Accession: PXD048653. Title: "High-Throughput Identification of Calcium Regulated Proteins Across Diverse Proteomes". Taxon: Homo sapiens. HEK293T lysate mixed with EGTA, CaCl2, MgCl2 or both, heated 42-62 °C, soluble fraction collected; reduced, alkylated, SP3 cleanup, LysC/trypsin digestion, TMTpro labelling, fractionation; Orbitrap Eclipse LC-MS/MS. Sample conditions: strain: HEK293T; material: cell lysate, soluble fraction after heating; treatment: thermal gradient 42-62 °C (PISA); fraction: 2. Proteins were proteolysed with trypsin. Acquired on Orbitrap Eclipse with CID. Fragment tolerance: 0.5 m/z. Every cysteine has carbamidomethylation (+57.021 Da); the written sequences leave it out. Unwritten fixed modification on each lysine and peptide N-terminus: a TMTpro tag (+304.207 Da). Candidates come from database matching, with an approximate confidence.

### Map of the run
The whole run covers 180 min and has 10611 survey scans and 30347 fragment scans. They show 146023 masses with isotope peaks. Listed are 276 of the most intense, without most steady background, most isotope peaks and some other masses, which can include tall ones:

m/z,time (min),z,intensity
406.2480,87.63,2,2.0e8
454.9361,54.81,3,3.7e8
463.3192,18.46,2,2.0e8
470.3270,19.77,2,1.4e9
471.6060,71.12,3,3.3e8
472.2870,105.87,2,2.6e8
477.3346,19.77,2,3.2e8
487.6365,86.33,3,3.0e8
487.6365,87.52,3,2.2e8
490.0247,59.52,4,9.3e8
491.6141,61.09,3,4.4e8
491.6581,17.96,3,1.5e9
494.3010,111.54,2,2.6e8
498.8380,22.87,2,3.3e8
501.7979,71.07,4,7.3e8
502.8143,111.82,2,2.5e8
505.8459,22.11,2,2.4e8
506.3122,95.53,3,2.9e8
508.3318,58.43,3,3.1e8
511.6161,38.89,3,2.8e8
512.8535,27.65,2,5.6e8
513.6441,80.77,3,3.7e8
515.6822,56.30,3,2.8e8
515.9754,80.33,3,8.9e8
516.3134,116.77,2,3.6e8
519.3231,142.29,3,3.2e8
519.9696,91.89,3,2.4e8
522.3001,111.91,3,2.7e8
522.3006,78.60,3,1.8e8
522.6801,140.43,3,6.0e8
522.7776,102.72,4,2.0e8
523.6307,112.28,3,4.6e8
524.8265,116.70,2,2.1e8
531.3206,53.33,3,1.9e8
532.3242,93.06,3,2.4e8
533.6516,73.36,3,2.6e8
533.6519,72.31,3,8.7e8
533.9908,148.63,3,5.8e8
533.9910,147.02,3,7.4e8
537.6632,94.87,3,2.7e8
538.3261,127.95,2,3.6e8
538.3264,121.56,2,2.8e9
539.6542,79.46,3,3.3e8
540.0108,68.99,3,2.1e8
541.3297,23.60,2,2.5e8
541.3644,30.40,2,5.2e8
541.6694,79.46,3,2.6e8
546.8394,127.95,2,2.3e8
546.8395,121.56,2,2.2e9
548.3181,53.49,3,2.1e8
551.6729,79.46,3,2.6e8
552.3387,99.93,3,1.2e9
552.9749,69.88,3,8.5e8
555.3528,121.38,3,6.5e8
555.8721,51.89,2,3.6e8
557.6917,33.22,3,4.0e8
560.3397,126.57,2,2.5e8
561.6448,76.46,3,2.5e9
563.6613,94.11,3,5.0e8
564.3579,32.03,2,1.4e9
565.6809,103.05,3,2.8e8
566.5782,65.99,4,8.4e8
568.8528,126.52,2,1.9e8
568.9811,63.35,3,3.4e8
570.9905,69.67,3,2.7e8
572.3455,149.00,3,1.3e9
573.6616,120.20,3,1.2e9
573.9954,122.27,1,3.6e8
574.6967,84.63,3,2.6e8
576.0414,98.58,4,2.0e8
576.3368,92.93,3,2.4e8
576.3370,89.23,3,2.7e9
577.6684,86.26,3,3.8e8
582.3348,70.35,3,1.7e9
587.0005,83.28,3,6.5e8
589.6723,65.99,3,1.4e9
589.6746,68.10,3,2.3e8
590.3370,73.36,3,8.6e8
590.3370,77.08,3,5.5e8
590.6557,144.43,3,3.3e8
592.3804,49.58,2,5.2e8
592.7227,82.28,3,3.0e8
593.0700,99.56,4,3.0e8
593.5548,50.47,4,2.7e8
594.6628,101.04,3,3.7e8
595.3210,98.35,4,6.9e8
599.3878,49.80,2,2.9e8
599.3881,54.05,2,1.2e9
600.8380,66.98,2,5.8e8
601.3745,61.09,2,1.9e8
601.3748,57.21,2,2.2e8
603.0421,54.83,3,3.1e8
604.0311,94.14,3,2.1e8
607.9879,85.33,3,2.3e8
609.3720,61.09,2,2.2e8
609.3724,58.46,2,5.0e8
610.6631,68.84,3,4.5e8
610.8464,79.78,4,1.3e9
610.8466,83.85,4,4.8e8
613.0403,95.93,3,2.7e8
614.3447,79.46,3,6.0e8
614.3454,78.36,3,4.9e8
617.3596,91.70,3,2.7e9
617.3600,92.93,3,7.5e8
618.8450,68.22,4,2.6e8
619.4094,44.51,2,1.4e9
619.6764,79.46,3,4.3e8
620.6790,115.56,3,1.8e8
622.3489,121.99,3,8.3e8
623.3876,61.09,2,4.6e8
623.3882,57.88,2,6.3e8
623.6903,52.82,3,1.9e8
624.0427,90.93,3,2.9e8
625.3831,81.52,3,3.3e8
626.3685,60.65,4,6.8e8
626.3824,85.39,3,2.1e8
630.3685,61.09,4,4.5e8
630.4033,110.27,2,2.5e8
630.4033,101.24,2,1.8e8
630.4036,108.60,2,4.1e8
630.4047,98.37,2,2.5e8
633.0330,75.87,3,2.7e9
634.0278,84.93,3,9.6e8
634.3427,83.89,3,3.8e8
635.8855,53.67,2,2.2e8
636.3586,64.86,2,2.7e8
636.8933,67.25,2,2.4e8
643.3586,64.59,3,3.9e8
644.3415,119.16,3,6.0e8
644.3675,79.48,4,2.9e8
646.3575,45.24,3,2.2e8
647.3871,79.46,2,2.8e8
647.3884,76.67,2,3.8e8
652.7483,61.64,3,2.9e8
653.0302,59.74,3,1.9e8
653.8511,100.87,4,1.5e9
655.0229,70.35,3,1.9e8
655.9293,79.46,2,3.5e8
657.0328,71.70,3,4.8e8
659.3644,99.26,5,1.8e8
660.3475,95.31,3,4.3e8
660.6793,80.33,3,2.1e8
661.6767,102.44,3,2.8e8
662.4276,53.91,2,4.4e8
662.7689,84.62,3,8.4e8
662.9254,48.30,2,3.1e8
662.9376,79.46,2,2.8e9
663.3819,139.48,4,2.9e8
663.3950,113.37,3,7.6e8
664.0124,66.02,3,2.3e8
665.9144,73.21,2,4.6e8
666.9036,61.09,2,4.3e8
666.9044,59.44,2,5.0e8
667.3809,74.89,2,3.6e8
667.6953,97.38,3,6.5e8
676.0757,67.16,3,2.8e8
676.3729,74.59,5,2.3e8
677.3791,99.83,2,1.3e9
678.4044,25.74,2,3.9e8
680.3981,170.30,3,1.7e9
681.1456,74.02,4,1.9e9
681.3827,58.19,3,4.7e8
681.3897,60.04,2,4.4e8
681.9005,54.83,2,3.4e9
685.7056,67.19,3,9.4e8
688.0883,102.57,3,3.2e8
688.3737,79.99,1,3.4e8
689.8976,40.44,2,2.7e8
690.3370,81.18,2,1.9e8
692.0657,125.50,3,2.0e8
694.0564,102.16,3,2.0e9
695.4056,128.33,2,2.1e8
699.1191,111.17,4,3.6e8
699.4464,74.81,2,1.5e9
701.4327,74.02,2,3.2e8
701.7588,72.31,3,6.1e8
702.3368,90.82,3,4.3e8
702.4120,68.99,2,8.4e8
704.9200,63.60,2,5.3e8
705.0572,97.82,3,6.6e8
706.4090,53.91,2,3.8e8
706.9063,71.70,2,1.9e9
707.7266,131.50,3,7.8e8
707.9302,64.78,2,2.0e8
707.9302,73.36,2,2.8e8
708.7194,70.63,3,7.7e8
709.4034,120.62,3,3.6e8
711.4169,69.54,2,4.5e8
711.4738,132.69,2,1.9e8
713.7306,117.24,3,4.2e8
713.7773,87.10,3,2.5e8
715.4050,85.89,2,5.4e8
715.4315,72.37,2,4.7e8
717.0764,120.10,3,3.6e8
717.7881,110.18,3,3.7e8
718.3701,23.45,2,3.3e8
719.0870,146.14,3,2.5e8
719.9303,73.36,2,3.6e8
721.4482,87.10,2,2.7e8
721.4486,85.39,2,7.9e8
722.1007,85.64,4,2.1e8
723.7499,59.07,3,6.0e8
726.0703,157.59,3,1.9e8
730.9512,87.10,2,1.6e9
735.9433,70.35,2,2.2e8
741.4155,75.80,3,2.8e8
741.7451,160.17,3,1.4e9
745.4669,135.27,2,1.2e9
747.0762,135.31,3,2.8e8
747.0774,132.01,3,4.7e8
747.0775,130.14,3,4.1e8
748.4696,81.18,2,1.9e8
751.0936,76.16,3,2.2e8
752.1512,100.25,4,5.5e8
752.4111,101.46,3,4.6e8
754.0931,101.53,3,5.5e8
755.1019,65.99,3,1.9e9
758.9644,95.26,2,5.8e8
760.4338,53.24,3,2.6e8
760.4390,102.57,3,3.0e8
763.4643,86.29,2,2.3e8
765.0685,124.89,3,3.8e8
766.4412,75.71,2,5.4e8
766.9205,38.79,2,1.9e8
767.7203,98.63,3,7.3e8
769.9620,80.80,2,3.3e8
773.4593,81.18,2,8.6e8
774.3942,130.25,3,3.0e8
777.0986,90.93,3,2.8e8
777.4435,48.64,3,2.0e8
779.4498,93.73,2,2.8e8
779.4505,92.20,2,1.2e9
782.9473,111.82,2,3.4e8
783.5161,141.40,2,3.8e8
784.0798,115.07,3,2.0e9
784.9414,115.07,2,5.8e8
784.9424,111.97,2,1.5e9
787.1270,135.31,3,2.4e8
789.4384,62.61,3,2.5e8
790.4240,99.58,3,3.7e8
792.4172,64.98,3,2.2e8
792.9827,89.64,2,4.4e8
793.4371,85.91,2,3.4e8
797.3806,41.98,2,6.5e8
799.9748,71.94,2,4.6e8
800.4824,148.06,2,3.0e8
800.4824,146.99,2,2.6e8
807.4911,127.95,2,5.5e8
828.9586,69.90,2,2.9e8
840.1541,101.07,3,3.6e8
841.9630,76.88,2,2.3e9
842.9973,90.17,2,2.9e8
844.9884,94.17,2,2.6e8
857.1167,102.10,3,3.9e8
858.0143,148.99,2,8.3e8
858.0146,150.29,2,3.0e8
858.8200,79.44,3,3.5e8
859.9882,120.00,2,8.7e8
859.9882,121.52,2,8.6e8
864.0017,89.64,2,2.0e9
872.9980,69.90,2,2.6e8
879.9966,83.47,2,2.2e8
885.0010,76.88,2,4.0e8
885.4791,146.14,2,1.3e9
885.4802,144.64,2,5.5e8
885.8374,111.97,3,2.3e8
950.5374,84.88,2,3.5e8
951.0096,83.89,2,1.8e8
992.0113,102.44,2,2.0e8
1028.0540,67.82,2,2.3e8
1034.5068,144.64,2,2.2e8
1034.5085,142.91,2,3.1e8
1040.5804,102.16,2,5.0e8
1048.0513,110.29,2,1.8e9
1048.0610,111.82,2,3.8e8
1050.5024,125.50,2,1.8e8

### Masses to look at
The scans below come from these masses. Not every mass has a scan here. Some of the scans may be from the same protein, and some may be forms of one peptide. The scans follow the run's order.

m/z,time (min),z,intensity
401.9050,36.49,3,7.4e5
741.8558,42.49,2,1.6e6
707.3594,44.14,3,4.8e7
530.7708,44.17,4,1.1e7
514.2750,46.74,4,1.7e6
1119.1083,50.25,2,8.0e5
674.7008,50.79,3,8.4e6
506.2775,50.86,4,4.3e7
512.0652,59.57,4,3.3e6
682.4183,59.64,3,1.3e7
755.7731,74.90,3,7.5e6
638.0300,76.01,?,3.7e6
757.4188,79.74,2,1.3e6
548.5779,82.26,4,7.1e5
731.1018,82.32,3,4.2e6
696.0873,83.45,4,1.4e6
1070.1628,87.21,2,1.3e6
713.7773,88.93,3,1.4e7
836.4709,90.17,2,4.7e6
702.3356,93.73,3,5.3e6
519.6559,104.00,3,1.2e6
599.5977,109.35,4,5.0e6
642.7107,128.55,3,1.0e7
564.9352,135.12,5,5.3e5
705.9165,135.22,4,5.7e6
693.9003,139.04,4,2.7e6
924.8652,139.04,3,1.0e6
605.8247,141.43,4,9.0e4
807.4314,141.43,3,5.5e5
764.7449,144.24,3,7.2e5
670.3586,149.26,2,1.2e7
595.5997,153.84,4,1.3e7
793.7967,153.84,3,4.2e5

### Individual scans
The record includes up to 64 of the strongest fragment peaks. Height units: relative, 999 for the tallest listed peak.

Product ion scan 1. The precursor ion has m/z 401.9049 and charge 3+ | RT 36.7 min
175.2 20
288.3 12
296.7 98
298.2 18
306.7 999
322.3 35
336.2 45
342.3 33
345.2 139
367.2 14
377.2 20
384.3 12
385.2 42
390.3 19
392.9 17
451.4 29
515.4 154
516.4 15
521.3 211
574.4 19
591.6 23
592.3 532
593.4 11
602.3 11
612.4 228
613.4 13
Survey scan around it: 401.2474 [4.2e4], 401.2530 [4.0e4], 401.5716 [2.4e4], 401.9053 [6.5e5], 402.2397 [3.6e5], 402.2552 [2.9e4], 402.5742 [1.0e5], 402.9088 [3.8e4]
Rank 1: TDAPLNIR
Estimated confidence: 0.99
Protein: Heat shock protein 75 kDa, mitochondrial (TRAP1, Q12931)
Peak identities:
306.7	y5++
592.3	b3
612.4	y5
521.3	b2
515.4	y4
345.2	b4++
296.7	b3++
336.2	b4-H2O++
385.2	y3-NH3
342.3	y6++
175.2	y1
516.4	y4 M+1
613.4	y5 M+1
593.4	b3 M+1

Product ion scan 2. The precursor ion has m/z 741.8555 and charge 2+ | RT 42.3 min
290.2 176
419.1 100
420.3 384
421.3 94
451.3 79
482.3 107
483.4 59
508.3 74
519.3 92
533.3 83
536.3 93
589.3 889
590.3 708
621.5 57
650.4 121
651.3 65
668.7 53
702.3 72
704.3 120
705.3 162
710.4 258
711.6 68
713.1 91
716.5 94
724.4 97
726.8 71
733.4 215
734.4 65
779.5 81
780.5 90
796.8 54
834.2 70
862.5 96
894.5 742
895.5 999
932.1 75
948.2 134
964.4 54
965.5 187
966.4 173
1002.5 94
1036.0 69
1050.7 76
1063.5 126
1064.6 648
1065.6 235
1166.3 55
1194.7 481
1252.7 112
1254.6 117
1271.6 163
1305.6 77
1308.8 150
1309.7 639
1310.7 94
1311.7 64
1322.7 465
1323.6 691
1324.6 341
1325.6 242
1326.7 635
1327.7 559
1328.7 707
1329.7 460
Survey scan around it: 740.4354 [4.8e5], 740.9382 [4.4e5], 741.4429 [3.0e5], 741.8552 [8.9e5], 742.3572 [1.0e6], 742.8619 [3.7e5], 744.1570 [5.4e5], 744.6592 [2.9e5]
Rank 1: DVMEDAVEDR
Estimated confidence: 0.99
Protein: Syntaxin-binding protein 2 (STXBP2, Q15833)
Peak identities:
589.3	y5
894.5	b5
1064.6	b7
420.3	b1
1065.6	b7 M+1
965.5	b6
290.2	y2
1063.5	y9
650.4	b3
704.3	y6
421.3	b1 M+1
519.3	b2
779.5	b4
651.3	b3 M+1
964.4	y8

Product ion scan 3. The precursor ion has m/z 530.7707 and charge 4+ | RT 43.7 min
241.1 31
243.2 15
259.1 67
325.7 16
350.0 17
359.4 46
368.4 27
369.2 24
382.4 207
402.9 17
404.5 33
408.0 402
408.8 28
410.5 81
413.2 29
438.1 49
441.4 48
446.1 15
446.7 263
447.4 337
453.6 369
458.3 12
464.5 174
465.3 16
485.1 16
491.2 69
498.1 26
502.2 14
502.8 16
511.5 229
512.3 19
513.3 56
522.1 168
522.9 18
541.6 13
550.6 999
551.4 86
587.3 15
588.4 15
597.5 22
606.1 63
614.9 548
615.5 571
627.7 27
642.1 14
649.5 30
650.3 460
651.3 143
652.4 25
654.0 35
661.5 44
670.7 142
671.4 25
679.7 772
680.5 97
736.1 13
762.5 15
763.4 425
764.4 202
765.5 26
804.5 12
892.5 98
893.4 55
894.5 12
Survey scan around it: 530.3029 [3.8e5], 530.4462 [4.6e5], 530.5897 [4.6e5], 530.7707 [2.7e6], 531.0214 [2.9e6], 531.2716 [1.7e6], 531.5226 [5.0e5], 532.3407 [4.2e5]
Rank 1: DDDIEEGDLPEHK
Estimated confidence: 0.99
Protein: LRP chaperone MESD (MESD, Q14696)
Peak identities:
550.6	y7++
679.7	y9++
614.9	y8++
650.3	b3
763.4	b4
408.0	y4++
453.6	y9+++
446.7	b5++
511.5	b6++
382.4	b4++
764.4	b4 M+1
464.5	y5++
522.1	y6++
651.3	b3 M+1
670.7	y9-H2O++ or y9-NH3++
892.5	b5
410.5	y8+++
893.4	b5 M+1
359.4	y3++
654.0	b9++
597.5	b8++

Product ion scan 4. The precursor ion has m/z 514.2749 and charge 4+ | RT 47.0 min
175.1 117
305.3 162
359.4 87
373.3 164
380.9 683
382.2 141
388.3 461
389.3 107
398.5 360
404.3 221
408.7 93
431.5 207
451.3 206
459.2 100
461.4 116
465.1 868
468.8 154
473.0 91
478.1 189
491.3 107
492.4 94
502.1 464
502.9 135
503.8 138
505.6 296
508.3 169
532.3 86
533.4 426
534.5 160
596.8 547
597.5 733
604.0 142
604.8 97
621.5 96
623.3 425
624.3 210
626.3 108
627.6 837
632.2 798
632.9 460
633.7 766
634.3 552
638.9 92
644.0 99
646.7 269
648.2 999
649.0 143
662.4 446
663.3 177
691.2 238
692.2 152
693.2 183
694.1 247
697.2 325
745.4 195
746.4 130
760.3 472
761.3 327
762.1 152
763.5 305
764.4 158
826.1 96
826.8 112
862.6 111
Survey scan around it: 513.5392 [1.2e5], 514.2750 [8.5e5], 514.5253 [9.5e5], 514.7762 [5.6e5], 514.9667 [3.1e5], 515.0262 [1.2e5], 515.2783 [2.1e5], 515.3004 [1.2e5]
Rank 1: VEETVKHDW[+31.9898]DR
Estimated confidence: 0.85
Protein: Thioredoxin reductase 1, cytoplasmic (TXNRD1, Q16881)
Peak identities:
648.2	b6++
465.1	y8+++
627.6	b10+++
380.9	y5++
634.3	a3
596.8	y6++
760.3	y5
662.4	b3
533.4	b2
623.3	y4
398.5	y6+++
697.2	y8++
763.5	b4
646.7	y7++
404.3	b1
624.3	y4 M+1
745.4	b4-H2O
663.3	b3 M+1
508.3	y3
534.5	b2 M+1
764.4	b4 M+1
175.1	y1
862.6	b5
826.1	y10++

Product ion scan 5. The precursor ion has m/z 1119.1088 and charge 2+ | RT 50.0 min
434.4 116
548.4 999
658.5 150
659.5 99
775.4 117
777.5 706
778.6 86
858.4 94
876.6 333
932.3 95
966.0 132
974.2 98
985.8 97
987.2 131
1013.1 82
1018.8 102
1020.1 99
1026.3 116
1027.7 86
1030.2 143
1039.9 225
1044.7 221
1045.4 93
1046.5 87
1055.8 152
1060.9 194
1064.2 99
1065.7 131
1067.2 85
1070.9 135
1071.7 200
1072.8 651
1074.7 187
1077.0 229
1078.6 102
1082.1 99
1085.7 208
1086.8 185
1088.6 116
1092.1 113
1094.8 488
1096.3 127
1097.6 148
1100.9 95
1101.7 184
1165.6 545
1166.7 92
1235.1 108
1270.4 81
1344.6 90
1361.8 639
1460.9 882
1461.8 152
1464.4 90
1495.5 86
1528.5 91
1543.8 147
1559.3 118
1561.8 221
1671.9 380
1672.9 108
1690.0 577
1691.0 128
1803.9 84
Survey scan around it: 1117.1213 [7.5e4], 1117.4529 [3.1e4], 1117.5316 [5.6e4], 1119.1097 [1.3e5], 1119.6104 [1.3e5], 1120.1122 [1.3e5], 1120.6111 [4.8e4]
Rank 1: ELNNTCEPVVTQPK
Estimated confidence: 0.99
Protein: Heat shock protein 105 kDa (HSPH1, Q92598)
Peak identities:
548.4	y2
1460.9	b10
777.5	y4
1072.8	y7
1361.8	y9
1690.0	b12
1165.6	b7
1671.9	b12-H2O
876.6	y5
1561.8	b11
1461.8	b10 M+1
658.5	y3-H2O
1543.8	b11-H2O
1691.0	y12
775.4	b4
434.4	b1 or y1-NH3
1166.7	b7 M+1
1344.6	b9-NH3
778.6	y4 M+1
1803.9	y13

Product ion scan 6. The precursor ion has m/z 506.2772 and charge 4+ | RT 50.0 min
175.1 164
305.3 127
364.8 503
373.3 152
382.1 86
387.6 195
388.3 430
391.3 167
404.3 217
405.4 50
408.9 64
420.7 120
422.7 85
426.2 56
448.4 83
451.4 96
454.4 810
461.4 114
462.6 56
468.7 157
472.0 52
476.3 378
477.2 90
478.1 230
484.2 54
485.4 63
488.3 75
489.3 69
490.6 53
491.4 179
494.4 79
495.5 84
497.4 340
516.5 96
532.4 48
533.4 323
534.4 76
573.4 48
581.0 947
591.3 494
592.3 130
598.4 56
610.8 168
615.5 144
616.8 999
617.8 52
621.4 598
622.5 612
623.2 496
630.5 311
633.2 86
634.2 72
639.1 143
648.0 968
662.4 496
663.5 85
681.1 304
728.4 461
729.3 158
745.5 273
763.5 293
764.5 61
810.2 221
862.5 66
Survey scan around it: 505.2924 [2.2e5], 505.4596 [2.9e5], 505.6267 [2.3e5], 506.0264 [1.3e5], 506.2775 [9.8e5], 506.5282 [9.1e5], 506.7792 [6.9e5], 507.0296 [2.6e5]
Compared with scan 4, this peptide measures about 31.99 Da lighter. Shared peaks include scan 4's b1, b2, b3, b4, b5, b6++ and y1. Shifted by that mass, divided by the ion's charge: that scan's b10+++ to 616.8, y3 to 476.3, y4 to 591.3, y5 to 728.4, y5++ to 364.8.
Rank 1: VEETVKHDWDR
Estimated confidence: 0.99
Protein: Thioredoxin reductase 1, cytoplasmic (TXNRD1, Q16881)
Peak identities:
616.8	b10+++
648.0	b6++
581.0	y6++
454.4	y8+++
364.8	y5++
662.4	b3
591.3	y4
728.4	y5
476.3	y3
497.4	y9+++
533.4	b2
630.5	y7++
681.1	y8++
763.5	b4
745.5	y9++ or b4-H2O
810.2	y10++
404.3	b1
175.1	y1
729.3	y5 M+1
639.1	b6-H2O++
592.3	y4 M+1
420.7	y7+++
477.2	y3 M+1
663.5	b3 M+1
534.4	b2 M+1
862.5	b5
764.5	b4 M+1
405.4	b1 M+1
573.4	y4-H2O

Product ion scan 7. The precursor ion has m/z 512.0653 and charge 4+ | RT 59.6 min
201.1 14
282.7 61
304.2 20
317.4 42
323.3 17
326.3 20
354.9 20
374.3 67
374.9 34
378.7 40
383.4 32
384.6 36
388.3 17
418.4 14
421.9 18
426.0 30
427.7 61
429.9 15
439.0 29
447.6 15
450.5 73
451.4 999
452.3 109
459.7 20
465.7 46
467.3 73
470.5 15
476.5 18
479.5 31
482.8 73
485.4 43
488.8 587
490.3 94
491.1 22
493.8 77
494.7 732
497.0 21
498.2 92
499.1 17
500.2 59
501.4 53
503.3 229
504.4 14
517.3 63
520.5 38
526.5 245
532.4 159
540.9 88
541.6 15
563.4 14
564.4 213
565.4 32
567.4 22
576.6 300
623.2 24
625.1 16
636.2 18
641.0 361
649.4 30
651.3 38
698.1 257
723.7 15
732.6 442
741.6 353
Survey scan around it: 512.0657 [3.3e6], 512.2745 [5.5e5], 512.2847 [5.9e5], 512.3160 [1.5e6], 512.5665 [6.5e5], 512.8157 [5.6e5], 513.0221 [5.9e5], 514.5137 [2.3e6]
Rank 1: LKETAENSLK
Estimated confidence: 0.99
Protein: Heat shock protein 105 kDa (HSPH1, Q92598)
Peak identities:
451.4	y1
732.6	b8-H2O++
641.0	b6++
741.6	b8++
576.6	b5++
698.1	b7++
564.4	y2
452.3	y1 M+1
490.3	b3++
540.9	b4++
651.3	y3
565.4	y2 M+1

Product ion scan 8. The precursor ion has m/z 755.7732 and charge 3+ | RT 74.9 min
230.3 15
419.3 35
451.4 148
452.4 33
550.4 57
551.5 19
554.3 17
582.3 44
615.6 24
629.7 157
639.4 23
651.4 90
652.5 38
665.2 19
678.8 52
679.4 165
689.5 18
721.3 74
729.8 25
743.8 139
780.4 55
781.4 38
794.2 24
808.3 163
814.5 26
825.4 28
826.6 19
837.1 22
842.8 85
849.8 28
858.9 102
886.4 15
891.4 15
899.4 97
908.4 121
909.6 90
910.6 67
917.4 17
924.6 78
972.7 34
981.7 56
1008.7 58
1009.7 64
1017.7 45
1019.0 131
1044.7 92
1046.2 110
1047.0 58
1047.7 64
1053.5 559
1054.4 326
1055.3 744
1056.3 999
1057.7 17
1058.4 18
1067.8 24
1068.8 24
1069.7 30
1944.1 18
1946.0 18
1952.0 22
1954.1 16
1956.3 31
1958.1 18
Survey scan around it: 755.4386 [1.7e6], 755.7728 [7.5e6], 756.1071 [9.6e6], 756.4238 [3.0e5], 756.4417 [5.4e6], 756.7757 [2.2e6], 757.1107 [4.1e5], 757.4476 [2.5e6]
Rank 1: NYGWKVEETVK
Estimated confidence: 0.99
Protein: Thioredoxin reductase 1, cytoplasmic (TXNRD1, Q16881)
Peak identities:
808.3	b8++ or b4-NH3
629.7	b5++
451.4	y1
743.8	b7++
908.4	b10++
858.9	b9++
899.4	b10-H2O++ or b10-NH3++
651.4	y3
842.8	y9++
721.3	y7++
1008.7	y6
550.4	y2
780.4	y4
678.8	b6++
582.3	b2
652.5	y3 M+1
419.3	b1
452.4	y1 M+1
825.4	b4
814.5	y8++
639.4	b3
826.6	b4 M+1
551.5	y2 M+1

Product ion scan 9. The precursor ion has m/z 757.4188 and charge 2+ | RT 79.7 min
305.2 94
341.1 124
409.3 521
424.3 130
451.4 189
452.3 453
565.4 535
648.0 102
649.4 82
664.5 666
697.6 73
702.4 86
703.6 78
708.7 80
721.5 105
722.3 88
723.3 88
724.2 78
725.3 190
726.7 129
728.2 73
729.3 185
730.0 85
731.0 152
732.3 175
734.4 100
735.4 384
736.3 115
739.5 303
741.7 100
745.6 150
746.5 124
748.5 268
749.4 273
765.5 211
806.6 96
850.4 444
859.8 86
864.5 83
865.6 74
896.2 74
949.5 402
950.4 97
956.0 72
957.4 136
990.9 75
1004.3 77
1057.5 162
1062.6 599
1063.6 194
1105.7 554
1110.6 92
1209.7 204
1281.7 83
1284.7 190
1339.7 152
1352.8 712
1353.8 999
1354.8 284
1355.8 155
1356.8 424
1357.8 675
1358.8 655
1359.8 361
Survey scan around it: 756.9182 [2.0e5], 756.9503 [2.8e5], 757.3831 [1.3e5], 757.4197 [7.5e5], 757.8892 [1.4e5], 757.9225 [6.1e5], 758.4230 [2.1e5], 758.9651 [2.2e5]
Rank 1: FLVTPQDYAR
Estimated confidence: 0.99
Protein: Centrosomal AT-AC splicing factor (CENATAC, Q86UT8)
Peak identities:
664.5	b3
1062.6	y9
1105.7	b7
565.4	b2
409.3	y3
452.3	b1
850.4	y7
949.5	y8
749.4	y6
748.5	p-H2O++
765.5	b4
1063.6	y9 M+1
1339.7	b9
424.3	a1
950.4	y8 M+1

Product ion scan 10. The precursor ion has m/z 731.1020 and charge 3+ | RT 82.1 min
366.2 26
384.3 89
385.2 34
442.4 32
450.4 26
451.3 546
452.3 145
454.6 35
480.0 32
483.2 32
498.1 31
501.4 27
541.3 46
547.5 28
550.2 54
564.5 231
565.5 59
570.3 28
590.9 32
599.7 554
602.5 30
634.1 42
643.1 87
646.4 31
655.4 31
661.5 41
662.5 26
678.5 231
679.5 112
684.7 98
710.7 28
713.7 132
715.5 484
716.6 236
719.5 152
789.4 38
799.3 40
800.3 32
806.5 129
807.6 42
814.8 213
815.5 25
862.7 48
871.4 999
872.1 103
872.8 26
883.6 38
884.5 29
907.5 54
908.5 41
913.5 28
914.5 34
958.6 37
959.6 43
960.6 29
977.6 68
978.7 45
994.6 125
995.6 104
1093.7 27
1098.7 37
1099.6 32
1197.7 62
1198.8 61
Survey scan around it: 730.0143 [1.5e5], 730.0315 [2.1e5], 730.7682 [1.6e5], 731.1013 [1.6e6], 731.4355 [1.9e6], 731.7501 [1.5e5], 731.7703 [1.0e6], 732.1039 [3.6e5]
Rank 1: PVTIPASQVSTQNLK
Estimated confidence: 0.99
Protein: Cordon-bleu protein-like 1 (COBLL1, Q53SF7)
Peak identities:
871.4	b14++
599.7	b9++
451.3	y1
715.5	b4
716.6	b4 M+1
678.5	y3
564.5	y2
814.8	b13++
452.3	y1 M+1
806.5	y4
994.6	y6
679.5	y3 M+1
684.7	b11-H2O++
643.1	b10++
977.6	y6-NH3
1197.7	b9
565.5	y2 M+1
907.5	y5
978.7	y6-NH3 M+1
807.6	y4 M+1
883.6	b6
1098.7	b8
1099.6	b8 M+1
501.4	b2
1093.7	y7

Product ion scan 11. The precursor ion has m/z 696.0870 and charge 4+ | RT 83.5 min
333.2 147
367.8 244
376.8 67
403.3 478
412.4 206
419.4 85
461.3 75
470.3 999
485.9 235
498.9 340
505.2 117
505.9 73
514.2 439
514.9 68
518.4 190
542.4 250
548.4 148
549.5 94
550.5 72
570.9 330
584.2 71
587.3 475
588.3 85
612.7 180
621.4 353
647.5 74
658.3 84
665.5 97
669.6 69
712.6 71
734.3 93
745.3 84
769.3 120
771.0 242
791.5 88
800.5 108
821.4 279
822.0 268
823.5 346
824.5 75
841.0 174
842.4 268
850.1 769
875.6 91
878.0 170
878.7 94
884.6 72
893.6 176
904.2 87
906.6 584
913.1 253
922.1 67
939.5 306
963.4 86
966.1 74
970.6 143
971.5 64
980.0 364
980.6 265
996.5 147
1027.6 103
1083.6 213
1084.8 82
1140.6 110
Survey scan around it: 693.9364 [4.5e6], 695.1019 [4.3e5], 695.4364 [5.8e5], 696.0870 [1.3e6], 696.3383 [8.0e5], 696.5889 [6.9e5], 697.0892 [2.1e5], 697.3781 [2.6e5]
Rank 1: NVM[+15.9949]SAFGLTDDQVSGPPSAPAEDR
Estimated confidence: 0.99
Protein: Protein TFG (TFG, Q92734)
Peak identities:
470.3	y9++
850.1	b13++
906.6	y18++
587.3	y5
980.0	y19++
621.4	b9++
823.5	b5
498.9	y10++
570.9	b8++
939.5	y9
821.4	y16++
842.4	y8
913.1	b15-H2O++
542.4	y11++
771.0	y15++
1083.6	y11
518.4	b2
893.6	b14++
841.0	b13-H2O++
878.0	y17++
996.5	y10
970.6	b6 or b16++
1140.6	b8
800.5	b12++
1027.6	b7
665.5	b3
791.5	b12-H2O++
419.4	b1 or y3
588.3	y5 M+1
745.3	y7
658.3	y6
1084.8	y11 M+1
884.6	b14-H2O++
922.1	b15++
376.8	b4++

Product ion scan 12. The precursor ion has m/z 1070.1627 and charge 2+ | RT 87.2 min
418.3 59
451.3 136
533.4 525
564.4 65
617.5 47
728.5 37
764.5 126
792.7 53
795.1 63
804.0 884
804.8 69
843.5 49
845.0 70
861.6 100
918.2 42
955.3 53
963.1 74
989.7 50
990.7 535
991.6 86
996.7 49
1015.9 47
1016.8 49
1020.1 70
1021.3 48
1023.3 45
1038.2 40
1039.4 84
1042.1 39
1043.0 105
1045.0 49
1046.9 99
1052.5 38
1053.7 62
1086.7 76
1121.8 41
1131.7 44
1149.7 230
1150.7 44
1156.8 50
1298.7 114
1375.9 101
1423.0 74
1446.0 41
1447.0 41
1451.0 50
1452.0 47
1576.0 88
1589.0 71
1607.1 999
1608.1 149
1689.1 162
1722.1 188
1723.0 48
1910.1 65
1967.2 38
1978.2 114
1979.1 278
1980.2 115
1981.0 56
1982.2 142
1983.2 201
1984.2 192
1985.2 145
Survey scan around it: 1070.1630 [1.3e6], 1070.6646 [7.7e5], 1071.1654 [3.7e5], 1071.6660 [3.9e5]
Rank 1: IDPSKPESILK
Estimated confidence: 0.99
Protein: LRP chaperone MESD (MESD, Q14696)
Peak identities:
1607.1	y9
804.0	y9++
990.7	y6
533.4	b2
1149.7	b5
1722.1	y10
1689.1	b10
1608.1	y9 M+1
451.3	y1
764.5	y4
1375.9	b7
861.6	y10++
1576.0	b9
991.6	y6 M+1
1423.0	y7
1589.0	y9-H2O
845.0	b10++
564.4	y2
795.1	y9-H2O++
418.3	b1
1723.0	y10 M+1
1131.7	b5-H2O
1150.7	b5 M+1
1121.8	a5
1446.0	b8-NH3
1447.0	b8-NH3 M+1

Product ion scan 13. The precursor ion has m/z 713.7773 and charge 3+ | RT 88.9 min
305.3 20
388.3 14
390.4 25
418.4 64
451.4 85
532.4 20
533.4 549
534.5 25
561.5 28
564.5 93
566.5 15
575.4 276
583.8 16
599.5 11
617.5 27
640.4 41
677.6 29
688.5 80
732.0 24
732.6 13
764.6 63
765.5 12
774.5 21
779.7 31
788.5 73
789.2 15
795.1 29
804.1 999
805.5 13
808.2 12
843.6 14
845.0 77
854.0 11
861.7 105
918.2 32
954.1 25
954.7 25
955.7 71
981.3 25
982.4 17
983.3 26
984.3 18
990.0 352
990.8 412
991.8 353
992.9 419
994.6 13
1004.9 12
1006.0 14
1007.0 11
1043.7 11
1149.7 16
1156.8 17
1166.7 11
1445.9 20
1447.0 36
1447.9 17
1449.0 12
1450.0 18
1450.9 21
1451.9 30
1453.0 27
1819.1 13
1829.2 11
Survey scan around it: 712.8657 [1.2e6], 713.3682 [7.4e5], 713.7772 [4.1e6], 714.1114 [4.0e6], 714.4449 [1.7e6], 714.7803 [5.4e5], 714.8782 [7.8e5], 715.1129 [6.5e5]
Same neutral mass as scan 12, at another charge, but 2 min later. The peaks in common include that scan's b2, b10++, y1, y2, y4, y6, y9++ and y10++.
Rank 1: IDPSKPESILK
Estimated confidence: 0.99
Protein: LRP chaperone MESD (MESD, Q14696)
Peak identities:
804.1	y9++
533.4	b2
990.8	y6
575.4	b5++
861.7	y10++
564.5	y2
451.4	y1
688.5	b7++
845.0	b10++
788.5	b9++
418.4	b1
764.6	y4
779.7	b9-H2O++
795.1	y9-H2O++
677.6	y3
534.5	b2 M+1
390.4	a1
732.0	b8++
765.5	y4 M+1

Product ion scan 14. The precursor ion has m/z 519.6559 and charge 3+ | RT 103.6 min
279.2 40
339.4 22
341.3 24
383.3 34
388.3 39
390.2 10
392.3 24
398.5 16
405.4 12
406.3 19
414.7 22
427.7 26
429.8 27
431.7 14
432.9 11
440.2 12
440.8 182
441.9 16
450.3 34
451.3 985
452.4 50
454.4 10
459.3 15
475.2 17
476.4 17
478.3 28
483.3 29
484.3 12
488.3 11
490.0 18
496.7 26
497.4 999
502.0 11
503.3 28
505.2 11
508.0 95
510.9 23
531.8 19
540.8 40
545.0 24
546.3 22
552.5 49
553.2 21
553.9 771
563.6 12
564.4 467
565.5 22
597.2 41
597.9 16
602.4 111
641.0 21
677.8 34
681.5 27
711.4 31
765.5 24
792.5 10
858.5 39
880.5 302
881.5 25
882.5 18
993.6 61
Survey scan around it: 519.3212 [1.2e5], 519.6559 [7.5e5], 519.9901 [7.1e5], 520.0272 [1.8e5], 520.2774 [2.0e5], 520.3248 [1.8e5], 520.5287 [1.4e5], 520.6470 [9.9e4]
Rank 1: TPVYDLLK
Estimated confidence: 0.99
Protein: RISC-loading complex subunit TARBP2 (TARBP2, Q15633)
Peak identities:
497.4	b6++
451.3	y1
553.9	b7++
564.4	y2
880.5	b5
440.8	b5++
602.4	b3
993.6	b6
452.4	y1 M+1
383.3	b4++
503.3	b2
478.3	y5++
881.5	b5 M+1
765.5	b4
565.5	y2 M+1
339.4	y3++
792.5	y4

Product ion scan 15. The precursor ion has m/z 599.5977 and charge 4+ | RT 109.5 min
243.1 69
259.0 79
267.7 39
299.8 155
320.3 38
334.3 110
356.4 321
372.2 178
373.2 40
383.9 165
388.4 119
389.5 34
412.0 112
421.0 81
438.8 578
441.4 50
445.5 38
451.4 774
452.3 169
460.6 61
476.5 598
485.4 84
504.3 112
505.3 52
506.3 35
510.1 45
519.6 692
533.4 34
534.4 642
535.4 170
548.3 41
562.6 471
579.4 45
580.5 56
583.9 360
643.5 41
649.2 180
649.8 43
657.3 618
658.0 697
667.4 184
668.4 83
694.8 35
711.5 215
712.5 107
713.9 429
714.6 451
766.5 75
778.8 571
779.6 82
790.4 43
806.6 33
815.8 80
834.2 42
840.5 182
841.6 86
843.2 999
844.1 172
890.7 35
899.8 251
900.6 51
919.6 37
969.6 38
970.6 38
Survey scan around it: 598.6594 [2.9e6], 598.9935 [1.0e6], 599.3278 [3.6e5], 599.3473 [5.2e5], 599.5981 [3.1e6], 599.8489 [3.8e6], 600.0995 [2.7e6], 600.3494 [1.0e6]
Rank 1: QAYVDKLEELM[+15.9949]K
Estimated confidence: 0.99
Protein: Heat shock protein 105 kDa (HSPH1, Q92598)
Peak identities:
843.2	b9++
451.4	y1
657.3	b6++
778.8	b8++
713.9	b7++
356.4	y3++
899.8	b10++
711.5	y3
667.4	b3
840.5	y4
452.3	y1 M+1
383.9	b4++
299.8	y2++
504.3	b2
334.3	b3++
712.5	y3 M+1
841.6	y4 M+1
485.4	y5++
668.4	b3 M+1
421.0	y4++
766.5	b4
580.5	y2-H2O
969.6	y5

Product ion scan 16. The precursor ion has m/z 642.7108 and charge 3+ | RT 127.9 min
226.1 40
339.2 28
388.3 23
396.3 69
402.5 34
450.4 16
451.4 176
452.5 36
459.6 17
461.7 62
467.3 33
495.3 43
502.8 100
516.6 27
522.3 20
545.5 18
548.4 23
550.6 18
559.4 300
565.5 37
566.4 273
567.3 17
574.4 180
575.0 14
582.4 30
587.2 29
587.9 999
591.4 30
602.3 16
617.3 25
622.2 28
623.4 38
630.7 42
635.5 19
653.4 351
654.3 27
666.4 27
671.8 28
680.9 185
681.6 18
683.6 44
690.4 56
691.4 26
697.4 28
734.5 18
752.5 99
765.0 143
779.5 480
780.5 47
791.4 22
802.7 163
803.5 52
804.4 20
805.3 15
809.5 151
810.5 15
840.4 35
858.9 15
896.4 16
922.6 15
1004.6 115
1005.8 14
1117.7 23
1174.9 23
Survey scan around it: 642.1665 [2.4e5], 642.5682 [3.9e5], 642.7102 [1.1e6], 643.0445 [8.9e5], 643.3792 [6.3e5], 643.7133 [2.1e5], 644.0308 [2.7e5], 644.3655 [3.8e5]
Rank 1: FVDIPQLGVSDK
Estimated confidence: 0.99
Protein: Cordon-bleu protein-like 1 (COBLL1, Q53SF7)
Peak identities:
587.9	b8++
779.5	b4
653.4	y3
559.4	b7++
566.4	y2
680.9	b10++
574.4	y8++
451.4	y1
809.5	y5
1004.6	b6
502.8	b6++
752.5	y4
461.7	y6++
780.5	b4 M+1
565.5	y8-H2O++
452.5	y1 M+1
654.3	y3 M+1
666.4	b3
1174.9	b8
548.4	y2-H2O
1117.7	b7
791.4	y5-H2O
567.3	y2 M+1
810.5	y5 M+1
922.6	y6
1005.8	b6 M+1

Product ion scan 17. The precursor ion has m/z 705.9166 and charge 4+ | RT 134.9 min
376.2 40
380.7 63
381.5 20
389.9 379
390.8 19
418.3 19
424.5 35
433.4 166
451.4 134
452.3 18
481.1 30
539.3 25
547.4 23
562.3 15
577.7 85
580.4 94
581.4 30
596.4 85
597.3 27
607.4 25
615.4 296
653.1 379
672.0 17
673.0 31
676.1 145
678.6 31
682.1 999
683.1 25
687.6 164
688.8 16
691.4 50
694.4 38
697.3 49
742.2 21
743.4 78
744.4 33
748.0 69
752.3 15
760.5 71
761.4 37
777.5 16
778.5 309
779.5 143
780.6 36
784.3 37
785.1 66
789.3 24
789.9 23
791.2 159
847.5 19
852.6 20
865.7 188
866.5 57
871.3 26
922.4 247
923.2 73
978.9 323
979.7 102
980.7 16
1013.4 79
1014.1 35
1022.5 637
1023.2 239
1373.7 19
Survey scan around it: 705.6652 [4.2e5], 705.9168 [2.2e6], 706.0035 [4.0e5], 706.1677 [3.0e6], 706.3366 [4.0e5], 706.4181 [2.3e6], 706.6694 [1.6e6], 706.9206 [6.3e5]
Rank 1: RREPIPSLEAIYLLSPTEK
Estimated confidence: 0.99
Protein: Syntaxin-binding protein 2 (STXBP2, Q15833)
Peak identities:
682.1	b15+++
1022.5	b15++
653.1	b14+++
389.9	y4++
978.9	b14++
778.5	y4
615.4	b13+++
922.4	b13++
865.7	b12++ or y5
433.4	a1 or y5++
791.2	b18+++
779.5	y4 M+1
451.4	y1
580.4	y2
577.7	b12+++
760.5	y4-H2O
761.4	y4-H2O M+1
581.4	y2 M+1
452.3	y1 M+1

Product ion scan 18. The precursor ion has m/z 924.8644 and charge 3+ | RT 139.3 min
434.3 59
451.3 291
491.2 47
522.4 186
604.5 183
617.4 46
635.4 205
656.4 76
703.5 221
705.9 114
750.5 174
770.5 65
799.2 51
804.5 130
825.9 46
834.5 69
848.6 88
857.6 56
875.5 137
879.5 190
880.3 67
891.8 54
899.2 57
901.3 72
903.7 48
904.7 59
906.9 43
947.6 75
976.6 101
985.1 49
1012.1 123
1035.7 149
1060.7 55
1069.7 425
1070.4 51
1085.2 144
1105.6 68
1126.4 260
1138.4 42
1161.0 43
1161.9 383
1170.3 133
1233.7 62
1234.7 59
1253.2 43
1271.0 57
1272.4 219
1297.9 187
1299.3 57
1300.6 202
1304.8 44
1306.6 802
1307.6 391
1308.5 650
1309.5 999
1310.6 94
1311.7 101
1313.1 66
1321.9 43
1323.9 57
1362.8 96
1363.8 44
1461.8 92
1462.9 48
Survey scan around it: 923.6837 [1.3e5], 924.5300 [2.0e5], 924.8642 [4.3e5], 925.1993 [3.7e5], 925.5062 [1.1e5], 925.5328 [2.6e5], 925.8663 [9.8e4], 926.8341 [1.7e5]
Rank 1: EGIVTATEQEVKEDIAK
Estimated confidence: 0.99
Protein: Heat shock protein 75 kDa, mitochondrial (TRAP1, Q12931)
Peak identities:
1069.7	b14++
1161.9	b16++
451.3	y1
1126.4	b15++
703.5	b4
635.4	y3
879.5	y5
522.4	y2
604.5	b3
750.5	y4
1035.7	y13++
1085.2	y14++
875.5	b6
1170.3	y16++
804.5	b5
1012.1	b13++
705.9	y7++
976.6	b7
1311.7	y6
1362.8	b10
1461.8	b11
947.6	b12++
834.5	y9++
1105.6	b8
770.5	y8++
1233.7	b9
434.3	b1
1234.7	b9 M+1
899.2	y10++
857.6	b6-H2O
1060.7	b14-H2O++
985.1	y12++
1462.9	b11 M+1
491.2	b2
1363.8	b10 M+1

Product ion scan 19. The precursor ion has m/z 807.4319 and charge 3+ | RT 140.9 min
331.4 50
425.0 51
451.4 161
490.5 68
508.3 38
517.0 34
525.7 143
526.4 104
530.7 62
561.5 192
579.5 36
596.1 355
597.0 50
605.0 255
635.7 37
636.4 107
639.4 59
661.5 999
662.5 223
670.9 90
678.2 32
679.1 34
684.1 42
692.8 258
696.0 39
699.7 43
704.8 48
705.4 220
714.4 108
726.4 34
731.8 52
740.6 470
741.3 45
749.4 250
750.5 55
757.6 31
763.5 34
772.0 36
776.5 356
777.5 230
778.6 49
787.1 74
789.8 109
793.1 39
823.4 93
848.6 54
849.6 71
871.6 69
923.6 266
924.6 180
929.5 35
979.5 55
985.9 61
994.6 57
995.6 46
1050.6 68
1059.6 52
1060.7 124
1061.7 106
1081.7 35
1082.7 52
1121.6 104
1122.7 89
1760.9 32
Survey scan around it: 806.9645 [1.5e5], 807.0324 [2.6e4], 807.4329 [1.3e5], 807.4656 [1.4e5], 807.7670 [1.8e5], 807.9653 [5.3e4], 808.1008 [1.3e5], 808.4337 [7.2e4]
Rank 1: QSTQVMAASMSAFDPLK
Estimated confidence: 0.99
Protein: Protein TFG (TFG, Q92734)
Peak identities:
661.5	y3
740.6	b12-H2O++
776.5	y4
596.1	b9-H2O++
923.6	y5
605.0	b9++
749.4	b4 or b12++
777.5	y4 M+1
662.5	y3 M+1
561.5	b8++
924.6	y5 M+1
451.4	y1
1121.6	b8
823.4	b13++
1122.7	b8 M+1
787.1	y12++
871.6	b14-H2O++
1050.6	b7
979.5	b6
848.6	b5
331.4	y3++
1081.7	y7

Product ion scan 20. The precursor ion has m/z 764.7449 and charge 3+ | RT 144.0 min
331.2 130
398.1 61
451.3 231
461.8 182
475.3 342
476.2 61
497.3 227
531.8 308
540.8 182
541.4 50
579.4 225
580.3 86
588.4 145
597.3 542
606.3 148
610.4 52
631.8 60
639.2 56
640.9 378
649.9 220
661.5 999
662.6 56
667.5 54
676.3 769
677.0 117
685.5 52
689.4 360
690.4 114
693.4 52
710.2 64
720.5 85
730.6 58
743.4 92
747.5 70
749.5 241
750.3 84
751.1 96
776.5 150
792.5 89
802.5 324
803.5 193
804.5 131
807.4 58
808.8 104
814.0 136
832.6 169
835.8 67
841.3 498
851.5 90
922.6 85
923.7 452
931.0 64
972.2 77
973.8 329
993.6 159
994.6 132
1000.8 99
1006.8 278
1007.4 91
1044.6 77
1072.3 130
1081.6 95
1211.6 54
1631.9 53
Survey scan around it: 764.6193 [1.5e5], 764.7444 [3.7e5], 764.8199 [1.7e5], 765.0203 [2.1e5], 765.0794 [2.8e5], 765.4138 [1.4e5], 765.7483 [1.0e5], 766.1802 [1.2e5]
Against scan 19, the neutral mass is about 128.06 Da lighter. Shared peaks include that scan's y1, y3, y3++, y4, y5 and y7. Moved by the same mass, divided by the ion's charge: that scan's b5 to 720.5 (b4 here), b6 to 851.5 (b5 here), b7 to 922.6 (b6 here), b8 to 993.6 (b7 here), b8++ to 497.3 (b7++ here).
Rank 1: STQVMAASMSAFDPLK
Estimated confidence: 0.99
Protein: Protein TFG (TFG, Q92734)
Peak identities:
661.5	y3
676.3	b11-H2O++
597.3	b9-H2O++
923.7	y5
640.9	b10-H2O++
475.3	b2-H2O
531.8	b8-H2O++
451.3	y1
497.3	b7++
649.9	b10++
461.8	b6++
540.8	b8++
993.6	b7
776.5	y4
606.3	b9++
994.6	y6
331.2	y3++
1081.6	y7
851.5	b5
922.6	b6
720.5	b4
476.2	b2-H2O M+1
807.4	b13-H2O++
662.6	y3 M+1
1211.6	b9
1631.9	b13
685.5	b11++

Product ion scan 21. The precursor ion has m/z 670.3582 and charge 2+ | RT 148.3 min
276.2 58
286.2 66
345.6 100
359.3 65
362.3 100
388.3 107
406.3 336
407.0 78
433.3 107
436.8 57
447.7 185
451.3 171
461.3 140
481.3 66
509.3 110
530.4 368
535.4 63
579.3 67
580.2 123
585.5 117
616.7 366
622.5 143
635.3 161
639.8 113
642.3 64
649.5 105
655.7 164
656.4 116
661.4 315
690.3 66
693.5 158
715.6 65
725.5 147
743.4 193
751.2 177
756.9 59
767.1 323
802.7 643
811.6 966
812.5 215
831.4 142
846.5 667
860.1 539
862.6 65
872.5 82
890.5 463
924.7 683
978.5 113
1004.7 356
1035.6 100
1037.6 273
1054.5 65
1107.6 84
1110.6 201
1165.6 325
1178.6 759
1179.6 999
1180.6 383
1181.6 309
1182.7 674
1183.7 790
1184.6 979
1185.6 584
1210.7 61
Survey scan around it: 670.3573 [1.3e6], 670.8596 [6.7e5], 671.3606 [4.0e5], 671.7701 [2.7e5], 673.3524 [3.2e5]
Rank 1: GFFSFFQR
Estimated confidence: 0.90
Protein: Cordon-bleu protein-like 1 (COBLL1, Q53SF7)
Peak identities:
890.5	b5
1165.6	b7
661.4	p-H2O++
1037.6	b6
743.4	b4
725.5	b4-H2O
831.4	y6
656.4	b3
978.5	y7
509.3	b2
433.3	y3-NH3
362.3	b1
872.5	b5-H2O
579.3	y4-H2O
286.2	y2-NH3
481.3	a2
862.6	a5

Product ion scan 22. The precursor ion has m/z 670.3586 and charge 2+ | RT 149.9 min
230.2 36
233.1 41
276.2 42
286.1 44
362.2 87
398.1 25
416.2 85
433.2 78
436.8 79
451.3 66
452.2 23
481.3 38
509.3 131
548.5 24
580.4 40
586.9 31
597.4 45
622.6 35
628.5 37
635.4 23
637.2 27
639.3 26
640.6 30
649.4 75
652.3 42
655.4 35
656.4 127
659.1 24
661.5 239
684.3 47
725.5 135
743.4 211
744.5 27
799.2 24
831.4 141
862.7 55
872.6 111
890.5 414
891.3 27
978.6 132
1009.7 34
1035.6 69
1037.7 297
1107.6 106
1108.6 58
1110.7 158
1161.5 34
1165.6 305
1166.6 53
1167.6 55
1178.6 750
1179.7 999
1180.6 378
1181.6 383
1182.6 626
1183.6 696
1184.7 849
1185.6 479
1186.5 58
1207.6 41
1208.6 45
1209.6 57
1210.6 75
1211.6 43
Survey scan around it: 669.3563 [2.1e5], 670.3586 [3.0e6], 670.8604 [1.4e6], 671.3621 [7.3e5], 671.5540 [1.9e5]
Same precursor as scan 21, but 2 min later. Shared peaks include scan 21's b2, b3, b4, b5, b6, b7, y6 and y7.
Rank 1: GFFSFFQR
Estimated confidence: 0.99
Protein: Cordon-bleu protein-like 1 (COBLL1, Q53SF7)
Peak identities:
890.5	b5
1165.6	b7
1037.7	b6
661.5	p-H2O++
743.4	b4
831.4	y6
725.5	b4-H2O
978.6	y7
509.3	b2
656.4	b3
872.6	b5-H2O
362.2	b1
416.2	y6++
433.2	y3-NH3
1166.6	b7 M+1
684.3	y5
597.4	y4
286.1	y2-NH3
580.4	y4-NH3
481.3	a2
628.5	a3
744.5	b4 M+1

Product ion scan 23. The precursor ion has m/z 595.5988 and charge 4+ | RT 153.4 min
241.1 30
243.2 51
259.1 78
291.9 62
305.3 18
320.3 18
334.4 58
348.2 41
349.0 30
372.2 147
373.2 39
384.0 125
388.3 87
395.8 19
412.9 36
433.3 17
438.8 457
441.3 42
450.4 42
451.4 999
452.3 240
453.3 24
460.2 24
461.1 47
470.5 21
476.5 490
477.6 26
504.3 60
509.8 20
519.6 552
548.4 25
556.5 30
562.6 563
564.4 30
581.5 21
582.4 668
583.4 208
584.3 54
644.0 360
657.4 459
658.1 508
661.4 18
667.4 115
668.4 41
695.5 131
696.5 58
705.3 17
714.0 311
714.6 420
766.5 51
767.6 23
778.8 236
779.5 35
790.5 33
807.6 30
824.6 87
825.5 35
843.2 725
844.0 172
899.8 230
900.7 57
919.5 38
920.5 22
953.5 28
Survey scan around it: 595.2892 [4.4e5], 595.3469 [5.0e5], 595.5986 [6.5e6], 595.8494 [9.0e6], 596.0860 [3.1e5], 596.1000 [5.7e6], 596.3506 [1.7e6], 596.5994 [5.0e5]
Relative to scan 15, the neutral mass is about 16.00 Da lighter. The peaks in common include that scan's b4, b4++, b6++, b7++, b8++, b9++, b10++ and y1. Shifted by that mass, divided by the ion's charge: that scan's y3 to 695.5, y3++ to 348.2, y4 to 824.6, y4++ to 412.9, y5 to 953.5.
Rank 1: QAYVDKLEELMK
Estimated confidence: 0.99
Protein: Heat shock protein 105 kDa (HSPH1, Q92598)
Peak identities:
451.4	y1
843.2	b9++
582.4	y2
476.5	a2
657.4	b6++
714.0	b7++
452.3	y1 M+1
778.8	b8++
899.8	b10++
583.4	y2 M+1
695.5	y3
384.0	b4++
667.4	b3
824.6	y4
504.3	b2
696.5	y3 M+1
766.5	b4
348.2	y3++
668.4	b3 M+1
412.9	y4++
825.5	y4 M+1
564.4	y2-H2O
953.5	y5
767.6	b4 M+1

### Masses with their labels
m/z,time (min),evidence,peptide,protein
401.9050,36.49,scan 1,TDAPLNIR,TRAP1
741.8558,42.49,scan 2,DVMEDAVEDR,STXBP2
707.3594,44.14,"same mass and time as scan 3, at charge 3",DDDIEEGDLPEHK,MESD
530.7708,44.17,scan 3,DDDIEEGDLPEHK,MESD
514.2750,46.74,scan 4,VEETVKHDW[+31.9898]DR,TXNRD1
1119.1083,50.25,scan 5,ELNNTCEPVVTQPK,HSPH1
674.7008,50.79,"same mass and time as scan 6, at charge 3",VEETVKHDWDR,TXNRD1
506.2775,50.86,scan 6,VEETVKHDWDR,TXNRD1
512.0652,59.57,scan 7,LKETAENSLK,HSPH1
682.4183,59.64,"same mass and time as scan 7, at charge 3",LKETAENSLK,HSPH1
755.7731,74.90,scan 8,NYGWKVEETVK,TXNRD1
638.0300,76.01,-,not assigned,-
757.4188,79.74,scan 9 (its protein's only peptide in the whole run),FLVTPQDYAR,CENATAC (rests on one peptide)
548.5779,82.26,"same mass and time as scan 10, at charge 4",PVTIPASQVSTQNLK,COBLL1
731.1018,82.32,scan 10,PVTIPASQVSTQNLK,COBLL1
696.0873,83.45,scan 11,NVM[+15.9949]SAFGLTDDQVSGPPSAPAEDR,TFG
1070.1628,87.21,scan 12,IDPSKPESILK,MESD
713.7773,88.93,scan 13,IDPSKPESILK,MESD
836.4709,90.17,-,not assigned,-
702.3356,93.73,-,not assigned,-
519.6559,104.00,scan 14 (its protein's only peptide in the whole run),TPVYDLLK,TARBP2 (rests on one peptide)
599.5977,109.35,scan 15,QAYVDKLEELM[+15.9949]K,HSPH1
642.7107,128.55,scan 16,FVDIPQLGVSDK,COBLL1
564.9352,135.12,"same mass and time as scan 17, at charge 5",RREPIPSLEAIYLLSPTEK,STXBP2
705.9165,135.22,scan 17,RREPIPSLEAIYLLSPTEK,STXBP2
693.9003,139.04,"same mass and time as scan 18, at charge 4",EGIVTATEQEVKEDIAK,TRAP1
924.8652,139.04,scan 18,EGIVTATEQEVKEDIAK,TRAP1
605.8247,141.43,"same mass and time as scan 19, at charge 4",QSTQVMAASMSAFDPLK,TFG
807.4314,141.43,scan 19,QSTQVMAASMSAFDPLK,TFG
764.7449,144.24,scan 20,STQVMAASMSAFDPLK,TFG
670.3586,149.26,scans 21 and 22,GFFSFFQR,COBLL1
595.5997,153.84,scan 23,QAYVDKLEELMK,HSPH1
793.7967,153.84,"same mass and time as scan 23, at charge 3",QAYVDKLEELMK,HSPH1

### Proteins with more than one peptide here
- Scans 1 and 18: 2 peptides of Heat shock protein 75 kDa, mitochondrial (TRAP1, Q12931). These scans cover residues 333-340 and 450-466 of its 704 residues.
- Scans 2 and 17: 2 peptides of Syntaxin-binding protein 2 (STXBP2, Q15833). These scans cover residues 64-82 and 481-490 of its 593 residues.
- Scans 3, 12 and 13: 2 peptides of LRP chaperone MESD (MESD, Q14696). These scans cover residues 73-85 and 96-106 of its 234 residues.
- Scans 4, 6 and 8: 2 peptides of Thioredoxin reductase 1, cytoplasmic (TXNRD1, Q16881). These scans cover residues 235-250 of its 649 residues.
- Scans 5, 7, 15 and 23: 3 peptides of Heat shock protein 105 kDa (HSPH1, Q92598). These scans cover residues 125-134, 686-697 and 791-804 of its 858 residues.
- Scans 10, 16, 21 and 22: 3 peptides of Cordon-bleu protein-like 1 (COBLL1, Q53SF7). These scans cover residues 239-246, 955-969 and 1030-1041 of its 1128 residues.
- Scans 11, 19 and 20: 3 peptides of Protein TFG (TFG, Q92734). These scans cover residues 156-172 and 180-203 of its 400 residues.